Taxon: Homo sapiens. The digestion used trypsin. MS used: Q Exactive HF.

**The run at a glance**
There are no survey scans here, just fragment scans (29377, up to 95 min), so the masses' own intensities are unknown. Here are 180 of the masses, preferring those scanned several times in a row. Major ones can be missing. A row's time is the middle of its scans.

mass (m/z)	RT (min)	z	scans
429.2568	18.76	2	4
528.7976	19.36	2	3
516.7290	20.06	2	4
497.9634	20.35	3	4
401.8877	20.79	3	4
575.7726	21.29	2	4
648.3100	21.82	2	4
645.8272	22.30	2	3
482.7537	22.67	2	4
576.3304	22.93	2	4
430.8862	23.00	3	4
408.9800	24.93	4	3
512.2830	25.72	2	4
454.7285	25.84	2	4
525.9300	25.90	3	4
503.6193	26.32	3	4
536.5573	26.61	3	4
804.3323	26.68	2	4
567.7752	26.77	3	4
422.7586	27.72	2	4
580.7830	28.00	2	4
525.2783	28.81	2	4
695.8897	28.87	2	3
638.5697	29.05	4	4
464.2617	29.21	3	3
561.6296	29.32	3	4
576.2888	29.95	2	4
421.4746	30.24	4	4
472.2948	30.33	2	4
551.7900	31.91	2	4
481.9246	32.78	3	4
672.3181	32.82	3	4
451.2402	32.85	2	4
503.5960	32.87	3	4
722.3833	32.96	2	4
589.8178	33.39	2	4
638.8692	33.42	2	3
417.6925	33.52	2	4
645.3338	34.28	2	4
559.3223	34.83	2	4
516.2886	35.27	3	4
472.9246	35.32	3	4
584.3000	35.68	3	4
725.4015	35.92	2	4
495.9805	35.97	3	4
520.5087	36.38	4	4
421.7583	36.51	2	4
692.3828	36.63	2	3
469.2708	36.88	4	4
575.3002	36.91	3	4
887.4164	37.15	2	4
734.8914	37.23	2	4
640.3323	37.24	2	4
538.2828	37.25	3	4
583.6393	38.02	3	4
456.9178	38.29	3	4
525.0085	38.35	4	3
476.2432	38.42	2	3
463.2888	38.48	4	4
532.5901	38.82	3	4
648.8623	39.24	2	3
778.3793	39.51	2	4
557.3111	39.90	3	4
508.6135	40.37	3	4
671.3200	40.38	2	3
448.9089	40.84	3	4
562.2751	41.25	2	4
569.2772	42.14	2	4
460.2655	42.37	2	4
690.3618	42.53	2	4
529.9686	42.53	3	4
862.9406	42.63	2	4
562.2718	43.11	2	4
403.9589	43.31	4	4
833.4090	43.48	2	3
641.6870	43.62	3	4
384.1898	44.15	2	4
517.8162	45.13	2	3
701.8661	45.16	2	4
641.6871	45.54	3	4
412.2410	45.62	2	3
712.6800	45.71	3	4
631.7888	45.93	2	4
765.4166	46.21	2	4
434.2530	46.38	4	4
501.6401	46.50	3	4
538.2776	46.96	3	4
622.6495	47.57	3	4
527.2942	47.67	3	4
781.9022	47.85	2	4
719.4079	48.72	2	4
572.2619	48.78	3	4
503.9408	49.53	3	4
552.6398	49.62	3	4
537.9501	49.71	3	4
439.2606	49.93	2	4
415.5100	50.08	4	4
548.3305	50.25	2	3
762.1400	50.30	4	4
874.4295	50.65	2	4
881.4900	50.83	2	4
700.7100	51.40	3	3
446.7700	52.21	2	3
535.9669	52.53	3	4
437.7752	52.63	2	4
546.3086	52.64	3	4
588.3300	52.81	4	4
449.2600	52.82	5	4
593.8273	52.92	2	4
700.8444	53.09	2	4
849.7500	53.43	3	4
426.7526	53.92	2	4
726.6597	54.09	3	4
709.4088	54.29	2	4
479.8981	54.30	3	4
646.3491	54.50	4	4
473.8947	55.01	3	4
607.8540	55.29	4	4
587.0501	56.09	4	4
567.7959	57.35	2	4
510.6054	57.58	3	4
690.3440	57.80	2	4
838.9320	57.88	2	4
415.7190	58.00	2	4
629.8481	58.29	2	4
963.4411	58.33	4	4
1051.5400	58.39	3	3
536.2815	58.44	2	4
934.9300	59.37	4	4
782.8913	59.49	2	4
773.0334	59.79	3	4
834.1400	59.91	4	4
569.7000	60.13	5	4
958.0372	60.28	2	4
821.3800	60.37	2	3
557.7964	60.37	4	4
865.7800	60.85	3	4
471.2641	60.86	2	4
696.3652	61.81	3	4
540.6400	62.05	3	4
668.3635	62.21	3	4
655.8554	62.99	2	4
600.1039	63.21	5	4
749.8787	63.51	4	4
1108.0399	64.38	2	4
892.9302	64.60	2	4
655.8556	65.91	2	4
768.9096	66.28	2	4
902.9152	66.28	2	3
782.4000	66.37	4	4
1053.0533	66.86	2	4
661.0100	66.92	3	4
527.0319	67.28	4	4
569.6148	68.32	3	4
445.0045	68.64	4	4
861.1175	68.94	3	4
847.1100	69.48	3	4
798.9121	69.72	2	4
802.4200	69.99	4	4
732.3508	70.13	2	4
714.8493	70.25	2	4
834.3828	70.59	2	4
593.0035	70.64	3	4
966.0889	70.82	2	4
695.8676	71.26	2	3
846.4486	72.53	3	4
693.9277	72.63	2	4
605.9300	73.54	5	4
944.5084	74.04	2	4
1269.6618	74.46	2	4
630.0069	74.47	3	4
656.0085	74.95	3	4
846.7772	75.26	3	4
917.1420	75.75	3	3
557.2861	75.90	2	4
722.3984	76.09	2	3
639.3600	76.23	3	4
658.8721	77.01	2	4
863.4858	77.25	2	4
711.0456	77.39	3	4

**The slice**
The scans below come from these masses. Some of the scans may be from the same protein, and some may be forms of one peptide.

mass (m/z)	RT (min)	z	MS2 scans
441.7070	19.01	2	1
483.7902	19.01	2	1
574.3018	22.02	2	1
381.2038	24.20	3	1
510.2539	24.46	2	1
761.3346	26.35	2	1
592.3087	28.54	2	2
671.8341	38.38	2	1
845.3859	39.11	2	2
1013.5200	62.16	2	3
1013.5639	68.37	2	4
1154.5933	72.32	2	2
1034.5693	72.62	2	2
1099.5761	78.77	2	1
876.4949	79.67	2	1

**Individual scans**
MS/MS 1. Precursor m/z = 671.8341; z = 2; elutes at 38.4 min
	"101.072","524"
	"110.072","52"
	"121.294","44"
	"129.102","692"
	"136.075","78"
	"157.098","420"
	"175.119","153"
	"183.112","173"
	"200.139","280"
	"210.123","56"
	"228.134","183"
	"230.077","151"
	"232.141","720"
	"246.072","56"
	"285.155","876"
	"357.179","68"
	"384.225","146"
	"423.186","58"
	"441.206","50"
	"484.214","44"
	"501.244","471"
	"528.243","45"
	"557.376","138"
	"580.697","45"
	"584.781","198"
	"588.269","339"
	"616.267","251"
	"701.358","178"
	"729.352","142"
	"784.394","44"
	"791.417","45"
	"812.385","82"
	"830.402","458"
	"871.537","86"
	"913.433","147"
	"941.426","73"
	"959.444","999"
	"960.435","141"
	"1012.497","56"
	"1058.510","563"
What each peak is: immonium Q = 101.072, a2 = 129.102, b2 = 157.098, y1 = 175.119, internal VQ-CO = 200.139, internal VQ = 228.134, internal GDG = 230.077, y2 = 232.141, b3 = 285.155, internal QVE = 357.179, b4 = 384.225, y5-NH3 = 484.214, y5 = 501.244, y11-H2O++ = 584.781, y6 = 616.267, y7 = 729.352, y8-H2O = 812.385, y8 = 830.402, y9-H2O = 941.426, y9 = 959.444, y10 = 1058.510
First choice: GVQVETIS(fo)PGDGR
Confidence in the match: fair
Also possible: GVQVET(fo)ISPGDGR - speculative
From: Peptidyl-prolyl cis-trans isomerase FKBP1A (FKBP1A, P62942)

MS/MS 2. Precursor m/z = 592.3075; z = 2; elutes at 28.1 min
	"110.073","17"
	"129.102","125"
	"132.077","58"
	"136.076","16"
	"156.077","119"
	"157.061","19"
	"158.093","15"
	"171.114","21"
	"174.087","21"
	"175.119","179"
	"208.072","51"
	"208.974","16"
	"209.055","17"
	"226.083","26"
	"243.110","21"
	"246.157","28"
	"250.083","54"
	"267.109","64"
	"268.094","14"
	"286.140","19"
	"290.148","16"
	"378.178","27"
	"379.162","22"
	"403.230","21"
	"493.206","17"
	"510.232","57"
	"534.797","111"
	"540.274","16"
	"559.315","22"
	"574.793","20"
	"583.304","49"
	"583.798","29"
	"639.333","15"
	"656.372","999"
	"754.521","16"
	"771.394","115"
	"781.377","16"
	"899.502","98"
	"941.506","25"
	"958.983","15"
What each peak is: b1 = 157.061, y1-NH3 = 158.093, y1 = 175.119, b2-H2O = 267.109, b2-NH3 = 268.094, y2 = 290.148, y3 = 403.230, b4-H2O = 510.232, y5 = 559.315, p-H2O++ = 583.304, p-NH3++ = 583.798, y6 = 656.372, y7 = 771.394, b7 = 781.377, y8 = 899.502
First choice: (ac)-NQKDPGVLDR
Confidence in the match: good
From: Protein S100-A11 (S100A11, P31949)

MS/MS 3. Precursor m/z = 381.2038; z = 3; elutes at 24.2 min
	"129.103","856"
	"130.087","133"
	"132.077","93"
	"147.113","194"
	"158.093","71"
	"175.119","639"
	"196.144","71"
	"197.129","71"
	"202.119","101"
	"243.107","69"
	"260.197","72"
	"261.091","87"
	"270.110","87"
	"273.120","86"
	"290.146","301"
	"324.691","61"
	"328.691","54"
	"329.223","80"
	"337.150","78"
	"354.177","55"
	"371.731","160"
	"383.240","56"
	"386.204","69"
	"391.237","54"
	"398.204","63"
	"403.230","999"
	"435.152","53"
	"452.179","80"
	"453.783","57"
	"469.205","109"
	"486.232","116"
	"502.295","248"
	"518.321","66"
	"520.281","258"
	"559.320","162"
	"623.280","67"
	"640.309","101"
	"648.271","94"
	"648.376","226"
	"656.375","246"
Relative to scan 2, the neutral mass is about 42.01 Da lighter. The peaks in common include that scan's y1, y2, y3, y5 and y6.
What each peak is: y1-NH3 = 158.093, y1 = 175.119, y3++ = 202.119, b2 = 243.107, internal DPG = 270.110, y2-NH3 = 273.120, y2 = 290.146, y6++ = 328.691, b3-NH3 = 354.177, y7++ = 386.204, internal KDPG = 398.204, y3 = 403.230, b4-NH3 = 469.205, b4 = 486.232, y4 = 502.295, y5 = 559.320, b6-NH3 = 623.280, b6 = 640.309, y6 = 656.375
First choice: NQKDPGVLDR
Confidence in the match: firm
From: Protein S100-A11 (S100A11, P31949)

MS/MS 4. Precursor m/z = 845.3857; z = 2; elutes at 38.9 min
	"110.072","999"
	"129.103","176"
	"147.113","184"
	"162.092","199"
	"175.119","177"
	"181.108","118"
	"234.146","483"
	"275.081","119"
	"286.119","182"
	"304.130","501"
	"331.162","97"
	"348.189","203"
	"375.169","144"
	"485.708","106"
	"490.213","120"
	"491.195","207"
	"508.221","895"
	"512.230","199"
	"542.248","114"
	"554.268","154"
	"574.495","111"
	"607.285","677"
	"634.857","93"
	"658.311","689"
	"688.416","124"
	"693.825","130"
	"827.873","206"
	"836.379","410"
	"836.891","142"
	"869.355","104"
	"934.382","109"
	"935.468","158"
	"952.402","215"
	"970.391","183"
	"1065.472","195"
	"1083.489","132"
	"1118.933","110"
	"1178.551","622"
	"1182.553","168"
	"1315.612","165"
What each peak is: immonium H = 110.072, y1-H2O = 129.103, y1 = 147.113, a1 = 162.092, y2 = 234.146, internal C(cam)N = 275.081, b2-H2O = 286.119, b2 = 304.130, y3-NH3 = 331.162, y3 = 348.189, b3 = 375.169, b9++ = 485.708, y4-H2O = 490.213, y4-NH3 = 491.195, y4 = 508.221, b4 = 512.230, b10++ = 542.248, y5 = 607.285, y12++ = 658.311, y13++ = 693.825, p-H2O++ = 836.379, b8 = 869.355, y8 = 935.468, b9-H2O = 952.402, b9 = 970.391, b10-H2O = 1065.472, b10 = 1083.489, y11 = 1178.551, b11 = 1182.553, y12 = 1315.612
First choice: (ac)-FNAHGDANTIVC(cam)NSK
Confidence in the match: fair
From: Galectin-1 (LGALS1, P09382), if the peptide is right

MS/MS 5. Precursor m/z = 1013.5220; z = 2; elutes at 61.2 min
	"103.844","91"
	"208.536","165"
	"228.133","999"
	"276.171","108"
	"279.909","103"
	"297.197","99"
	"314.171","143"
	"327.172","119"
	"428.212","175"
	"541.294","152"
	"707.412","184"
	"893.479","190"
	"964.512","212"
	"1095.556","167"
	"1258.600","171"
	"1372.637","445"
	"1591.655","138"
What each peak is: b2 = 228.133, internal FK = 276.171, internal LEA = 314.171, internal NLEA = 428.212, b5 = 541.294, y6 = 707.412, y8 = 893.479, y9 = 964.512, y10 = 1095.556, y11 = 1258.600, y12 = 1372.637
First choice: LNLEAINYMAADGDFKIK
Confidence in the match: good
From: Galectin-1 (LGALS1, P09382)

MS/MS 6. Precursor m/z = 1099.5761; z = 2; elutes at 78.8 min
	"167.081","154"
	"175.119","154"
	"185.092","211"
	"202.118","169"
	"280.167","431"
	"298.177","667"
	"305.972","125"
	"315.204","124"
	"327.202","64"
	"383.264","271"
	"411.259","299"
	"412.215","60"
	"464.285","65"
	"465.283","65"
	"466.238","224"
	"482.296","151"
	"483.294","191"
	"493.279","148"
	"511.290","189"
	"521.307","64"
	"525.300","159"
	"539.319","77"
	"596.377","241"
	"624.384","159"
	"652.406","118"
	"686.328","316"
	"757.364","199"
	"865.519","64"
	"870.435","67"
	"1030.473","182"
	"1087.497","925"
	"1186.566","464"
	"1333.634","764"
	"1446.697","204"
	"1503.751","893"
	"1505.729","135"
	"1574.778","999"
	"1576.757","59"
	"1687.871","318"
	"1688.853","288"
What each peak is: internal PS-H2O = 167.081, y1 = 175.119, internal PS = 185.092, internal PSL-H2O = 280.167, internal PSL = 298.177, internal PSLI = 411.259, y4 = 466.238, internal PSLIA = 482.296, a6 = 483.294, b6-H2O = 493.279, b6 = 511.290, internal PSLIAG = 539.319, a7 = 596.377, b7 = 624.384, y6 = 686.328, y7 = 757.364, b10 = 865.519, y8 = 870.435, y9 = 1030.473, y10 = 1087.497, y11 = 1186.566, y12 = 1333.634, y13 = 1446.697, y14 = 1503.751, y15 = 1574.778, y16 = 1687.871
First choice: GGVPSLIAGLFVGC(cam)LAGYGAYR
Confidence in the match: firm
From: Transmembrane protein 14A (TMEM14A, Q9Y6G1)

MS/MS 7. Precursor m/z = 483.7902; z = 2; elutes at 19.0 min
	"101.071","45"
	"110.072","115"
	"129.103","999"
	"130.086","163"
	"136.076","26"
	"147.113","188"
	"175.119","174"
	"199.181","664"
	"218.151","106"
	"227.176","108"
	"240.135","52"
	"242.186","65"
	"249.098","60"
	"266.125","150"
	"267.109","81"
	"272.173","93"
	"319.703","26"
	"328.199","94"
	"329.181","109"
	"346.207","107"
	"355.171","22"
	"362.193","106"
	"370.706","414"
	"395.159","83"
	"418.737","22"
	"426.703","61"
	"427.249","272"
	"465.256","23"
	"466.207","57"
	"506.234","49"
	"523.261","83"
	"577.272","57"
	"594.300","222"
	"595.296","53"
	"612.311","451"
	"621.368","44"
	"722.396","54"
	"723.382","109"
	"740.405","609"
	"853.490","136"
What each peak is: immonium Q = 101.071, immonium H = 110.072, y1-H2O = 129.103, y1-NH3 = 130.086, y1 = 147.113, a2 = 199.181, y2 = 218.151, b2 = 227.176, internal LK = 242.186, internal EH-H2O = 249.098, internal HQ = 266.125, internal EH = 267.109, y3-H2O = 328.199, y3-NH3 = 329.181, y3 = 346.207, y6-NH3++ = 362.193, y6++ = 370.706, y7-NH3++ = 418.737, y7++ = 427.249, y4-H2O = 465.256, internal EHQA = 466.207, internal KEHQ = 523.261, y5-H2O = 594.300, y5 = 612.311, b5 = 621.368, y6-H2O = 722.396, y6-NH3 = 723.382, y6 = 740.405, y7 = 853.490
First choice: LLKEHQAK
Confidence in the match: firm
From: Biogenesis of lysosome-related organelles complex 1 subunit 1 (BLOC1S1, P78537)

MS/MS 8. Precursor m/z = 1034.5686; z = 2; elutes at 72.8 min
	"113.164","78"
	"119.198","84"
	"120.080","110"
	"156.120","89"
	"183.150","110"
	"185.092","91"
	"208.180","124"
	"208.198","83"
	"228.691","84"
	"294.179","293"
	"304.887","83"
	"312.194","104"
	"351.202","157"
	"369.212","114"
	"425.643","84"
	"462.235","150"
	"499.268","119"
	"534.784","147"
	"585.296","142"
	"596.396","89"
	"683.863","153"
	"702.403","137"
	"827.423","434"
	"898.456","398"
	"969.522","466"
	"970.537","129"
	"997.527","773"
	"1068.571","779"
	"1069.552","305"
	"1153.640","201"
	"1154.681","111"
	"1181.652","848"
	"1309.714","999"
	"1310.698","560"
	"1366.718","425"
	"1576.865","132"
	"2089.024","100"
What each peak is: internal GPLT = 369.212, b10++ = 534.784, b5 = 585.296, b13++ = 683.863, y7 = 702.403, b7 = 827.423, b8 = 898.456, b9 = 997.527, b10 = 1068.571, y12-NH3 = 1153.640, b11 = 1181.652, b12 = 1309.714, b13 = 1366.718, b15 = 1576.865
First choice: (ac)-GSRIEIEAVAIQGPLTTASL
Confidence in the match: speculative
From: 2-iminobutanoate/2-iminopropanoate deaminase (RIDA, P52758), if the peptide is right

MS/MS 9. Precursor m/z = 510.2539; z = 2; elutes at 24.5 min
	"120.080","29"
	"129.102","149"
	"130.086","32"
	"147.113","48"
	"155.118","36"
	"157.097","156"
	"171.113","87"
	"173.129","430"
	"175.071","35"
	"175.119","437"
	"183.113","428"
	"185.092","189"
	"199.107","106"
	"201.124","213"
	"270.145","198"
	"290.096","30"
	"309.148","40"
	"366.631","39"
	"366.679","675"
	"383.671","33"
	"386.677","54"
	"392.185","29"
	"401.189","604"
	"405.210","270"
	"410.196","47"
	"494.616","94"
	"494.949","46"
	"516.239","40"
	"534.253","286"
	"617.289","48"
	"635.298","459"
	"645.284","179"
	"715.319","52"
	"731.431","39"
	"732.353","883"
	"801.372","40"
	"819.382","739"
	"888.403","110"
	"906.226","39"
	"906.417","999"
What each peak is: internal SP-CO = 157.097, internal PT-CO = 171.113, a2 = 173.129, internal SS = 175.071, y1 = 175.119, b2-H2O = 183.113, internal SP = 185.092, internal PT = 199.107, b2 = 201.124, b3-H2O = 270.145, y5-H2O++ = 309.148, y6++ = 366.679, y7-H2O++ = 401.189, y3 = 405.210, y7++ = 410.196, y4-H2O = 516.239, y4 = 534.253, y5-H2O = 617.289, y5 = 635.298, y6-NH3 = 715.319, y6 = 732.353, y7-H2O = 801.372, y7 = 819.382, y8-H2O = 888.403, y8 = 906.417
First choice: ISSPTETER
Confidence in the match: firm
From: Protein S100-A11 (S100A11, P31949)

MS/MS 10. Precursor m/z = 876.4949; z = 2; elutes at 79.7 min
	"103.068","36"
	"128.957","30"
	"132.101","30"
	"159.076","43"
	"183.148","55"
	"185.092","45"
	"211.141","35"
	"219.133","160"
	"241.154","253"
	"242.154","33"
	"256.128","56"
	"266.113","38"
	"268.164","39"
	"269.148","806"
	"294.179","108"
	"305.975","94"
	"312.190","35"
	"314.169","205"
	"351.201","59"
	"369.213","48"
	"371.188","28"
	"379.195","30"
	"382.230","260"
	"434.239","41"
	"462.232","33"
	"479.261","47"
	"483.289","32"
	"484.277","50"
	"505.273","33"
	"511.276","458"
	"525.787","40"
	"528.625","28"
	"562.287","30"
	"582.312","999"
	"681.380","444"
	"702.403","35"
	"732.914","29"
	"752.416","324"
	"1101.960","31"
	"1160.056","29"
What each peak is: y1 = 132.101, internal AS = 159.076, internal PL-CO = 183.148, internal PL = 211.141, y2 = 219.133, a2 = 241.154, internal GPL = 268.164, b2 = 269.148, internal PLT-H2O = 294.179, internal PLT = 312.190, internal IEA = 314.169, internal GPLT = 369.213, b3 = 382.230, internal PLTTA = 484.277, b4 = 511.276, b5 = 582.312, b6 = 681.380, y7 = 702.403, b7 = 752.416
First choice: (+26)-IEIEAVAIQGPLTTASL
Confidence in the match: good
From: 2-iminobutanoate/2-iminopropanoate deaminase (RIDA, P52758)

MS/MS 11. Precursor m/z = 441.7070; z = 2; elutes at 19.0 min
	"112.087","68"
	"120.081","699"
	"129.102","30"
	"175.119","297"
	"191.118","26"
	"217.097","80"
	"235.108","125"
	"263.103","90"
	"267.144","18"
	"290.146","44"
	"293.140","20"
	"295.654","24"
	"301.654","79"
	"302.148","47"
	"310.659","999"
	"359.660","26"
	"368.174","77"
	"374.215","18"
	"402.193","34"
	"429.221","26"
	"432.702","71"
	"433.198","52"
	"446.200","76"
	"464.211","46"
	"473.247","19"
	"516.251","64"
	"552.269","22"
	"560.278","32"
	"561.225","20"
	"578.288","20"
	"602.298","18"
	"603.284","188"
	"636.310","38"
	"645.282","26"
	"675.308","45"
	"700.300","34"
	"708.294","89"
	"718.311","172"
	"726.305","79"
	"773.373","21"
What each peak is: immonium R-NH3 = 112.087, immonium F = 120.081, y1 = 175.119, a2 = 235.108, b2 = 263.103, y4++ = 267.144, y2 = 290.146, y5-H2O++ = 301.654, y5-NH3++ = 302.148, y5++ = 310.659, y6-NH3++ = 359.660, y6++ = 368.174, y3-NH3 = 429.221, p-H2O++ = 432.702, p-NH3++ = 433.198, internal DSSR = 446.200, y4-NH3 = 516.251, y5-H2O = 602.298, y5-NH3 = 603.284, b6 = 708.294, y6-NH3 = 718.311
First choice: FDSSRDR
Confidence in the match: good
From: Peptidyl-prolyl cis-trans isomerase FKBP1A (FKBP1A, P62942) (or a close relative)

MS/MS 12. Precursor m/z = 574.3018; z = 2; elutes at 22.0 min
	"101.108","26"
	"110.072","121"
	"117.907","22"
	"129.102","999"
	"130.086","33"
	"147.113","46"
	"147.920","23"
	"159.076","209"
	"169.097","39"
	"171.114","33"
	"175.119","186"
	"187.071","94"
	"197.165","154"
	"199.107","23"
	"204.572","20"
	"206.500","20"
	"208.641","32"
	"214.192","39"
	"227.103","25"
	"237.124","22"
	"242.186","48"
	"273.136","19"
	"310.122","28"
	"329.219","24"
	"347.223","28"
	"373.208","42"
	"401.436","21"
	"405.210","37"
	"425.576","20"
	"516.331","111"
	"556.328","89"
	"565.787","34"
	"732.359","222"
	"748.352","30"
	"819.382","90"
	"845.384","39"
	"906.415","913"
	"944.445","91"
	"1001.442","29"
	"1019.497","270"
Compared with scan 9, this peptide measures about 128.10 Da heavier. Recurring here: scan 9's y1, y3, y6, y7 and y8. Moved by the same mass: scan 9's b2 to 329.219 (b3 here).
What each peak is: a1 = 101.108, internal PT-CO = 171.114, y1 = 175.119, internal PT = 199.107, a2 = 214.192, b2 = 242.186, b3 = 329.219, y3 = 405.210, p-NH3++ = 565.787, y6 = 732.359, y7 = 819.382, y8 = 906.415, y9 = 1019.497
First choice: KISSPTETER
Confidence in the match: firm
From: Protein S100-A11 (S100A11, P31949)

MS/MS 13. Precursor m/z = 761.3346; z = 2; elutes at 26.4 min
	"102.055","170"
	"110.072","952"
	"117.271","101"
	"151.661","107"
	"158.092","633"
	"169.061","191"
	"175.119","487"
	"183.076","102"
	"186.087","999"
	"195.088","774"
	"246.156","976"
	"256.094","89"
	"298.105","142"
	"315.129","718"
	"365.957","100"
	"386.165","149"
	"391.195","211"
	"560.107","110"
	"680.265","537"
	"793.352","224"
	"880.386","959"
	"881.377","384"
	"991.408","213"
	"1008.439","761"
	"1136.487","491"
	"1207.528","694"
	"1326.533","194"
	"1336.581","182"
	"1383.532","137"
What each peak is: immonium E = 102.055, a2 = 158.092, b2-NH3 = 169.061, y1 = 175.119, b2 = 186.087, b3-NH3 = 298.105, b3 = 315.129, b4 = 386.165, y3 = 391.195, y5 = 680.265, y6 = 793.352, y7 = 880.386, y8-NH3 = 991.408, y8 = 1008.439, y9 = 1136.487, y10 = 1207.528, y11 = 1336.581
First choice: NAEAQQSLC(cam)ESER
Confidence in the match: firm
From: Synaptic plasticity regulator PANTS (C22orf39, Q6P5X5)

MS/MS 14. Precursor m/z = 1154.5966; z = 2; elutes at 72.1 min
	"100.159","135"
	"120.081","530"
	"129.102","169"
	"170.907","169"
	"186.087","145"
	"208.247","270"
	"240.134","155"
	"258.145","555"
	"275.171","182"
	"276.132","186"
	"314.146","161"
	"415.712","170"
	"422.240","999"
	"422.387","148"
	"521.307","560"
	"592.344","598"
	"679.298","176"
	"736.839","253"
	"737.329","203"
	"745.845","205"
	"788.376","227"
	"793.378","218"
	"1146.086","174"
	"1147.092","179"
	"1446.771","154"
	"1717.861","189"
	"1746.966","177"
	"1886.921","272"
What each peak is: immonium F = 120.081, y1-H2O = 129.102, y2-NH3 = 258.145, y2 = 275.171, internal FQ = 276.132, y3 = 422.240, y4 = 521.307, y5 = 592.344, b13-H2O++ = 736.839, b13-NH3++ = 737.329, b13++ = 745.845, b14-H2O++ = 793.378, p-NH3++ = 1146.086, y12-NH3 = 1446.771
First choice: ISSPTETERC(cam)IESLIAVFQK
Confidence in the match: good
From: Protein S100-A11 (S100A11, P31949)

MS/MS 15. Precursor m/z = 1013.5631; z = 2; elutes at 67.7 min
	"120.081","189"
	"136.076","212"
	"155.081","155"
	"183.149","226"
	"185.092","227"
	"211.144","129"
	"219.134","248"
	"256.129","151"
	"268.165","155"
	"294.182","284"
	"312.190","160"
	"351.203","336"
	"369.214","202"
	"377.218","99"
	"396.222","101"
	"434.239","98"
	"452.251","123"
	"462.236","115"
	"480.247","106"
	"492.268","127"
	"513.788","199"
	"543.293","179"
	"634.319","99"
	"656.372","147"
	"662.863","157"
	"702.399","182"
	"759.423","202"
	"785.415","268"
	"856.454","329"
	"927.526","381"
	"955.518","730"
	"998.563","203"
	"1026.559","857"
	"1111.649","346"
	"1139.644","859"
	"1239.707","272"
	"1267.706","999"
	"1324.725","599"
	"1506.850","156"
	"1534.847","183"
Relative to scan 10, the neutral mass is about 274.14 Da heavier. The peaks in common include scan 10's y2 and y7. Moved by the same mass: scan 10's b2 to 543.293 (b5 here), b3 to 656.372 (b6 here), b4 to 785.415 (b7 here), b5 to 856.454 (b8 here), b6 to 955.518 (b9 here).
What each peak is: internal GP = 155.081, internal PL-CO = 183.149, internal PL = 211.144, y2 = 219.134, internal GPL = 268.165, internal PLT-H2O = 294.182, internal PLT = 312.190, internal GPLT = 369.214, internal IQGP = 396.222, y5 = 492.268, b10++ = 513.788, b5 = 543.293, b6 = 656.372, b13++ = 662.863, y7 = 702.399, y8 = 759.423, b7 = 785.415, b8 = 856.454, a9 = 927.526, b9 = 955.518, a10 = 998.563, b10 = 1026.559, a11 = 1111.649, b11 = 1139.644, a12 = 1239.707, b12 = 1267.706, b13 = 1324.725, b15 = 1534.847
First choice: GSRIEIEAVAIQGPLTTASL
Confidence in the match: firm
From: 2-iminobutanoate/2-iminopropanoate deaminase (RIDA, P52758)

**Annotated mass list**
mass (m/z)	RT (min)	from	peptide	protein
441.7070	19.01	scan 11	FDSSRDR	FKBP1A (or a close relative)
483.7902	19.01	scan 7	LLKEHQAK	BLOC1S1
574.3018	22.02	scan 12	KISSPTETER	S100A11
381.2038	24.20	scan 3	NQKDPGVLDR	S100A11
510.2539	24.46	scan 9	ISSPTETER	S100A11
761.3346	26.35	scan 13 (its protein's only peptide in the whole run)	NAEAQQSLC(cam)ESER	C22orf39 (rests on one peptide)
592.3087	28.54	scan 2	(ac)-NQKDPGVLDR	S100A11
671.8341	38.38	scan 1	GVQVETIS(fo)PGDGR (site uncertain)	FKBP1A
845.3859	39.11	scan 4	(ac)-FNAHGDANTIVC(cam)NSK (uncertain)	LGALS1, if the peptide is right
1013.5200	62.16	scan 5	LNLEAINYMAADGDFKIK	LGALS1
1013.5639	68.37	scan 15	GSRIEIEAVAIQGPLTTASL	RIDA
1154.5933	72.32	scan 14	ISSPTETERC(cam)IESLIAVFQK	S100A11
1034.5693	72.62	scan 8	(ac)-GSRIEIEAVAIQGPLTTASL (only a guess)	RIDA, if the peptide is right
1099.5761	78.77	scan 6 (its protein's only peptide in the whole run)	GGVPSLIAGLFVGC(cam)LAGYGAYR	TMEM14A (rests on one peptide)
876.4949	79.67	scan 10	(+26)-IEIEAVAIQGPLTTASL	RIDA

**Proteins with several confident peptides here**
- Scans 1 and 11: 2 peptides of Peptidyl-prolyl cis-trans isomerase FKBP1A (FKBP1A, P62942). These scans cover residues 2-14 and 37-43 of its 108 residues. 1 of the peptides could also come from a close relative.
- Scans 2, 3, 9, 12 and 14: 4 peptides of Protein S100-A11 (S100A11, P31949). These scans cover residues 3-23 and 53-62 of its 105 residues.
- Scans 10 and 15: 2 peptides of 2-iminobutanoate/2-iminopropanoate deaminase (RIDA, P52758). These scans cover residues 118-137 of its 137 residues. Scan 8 may belong here too.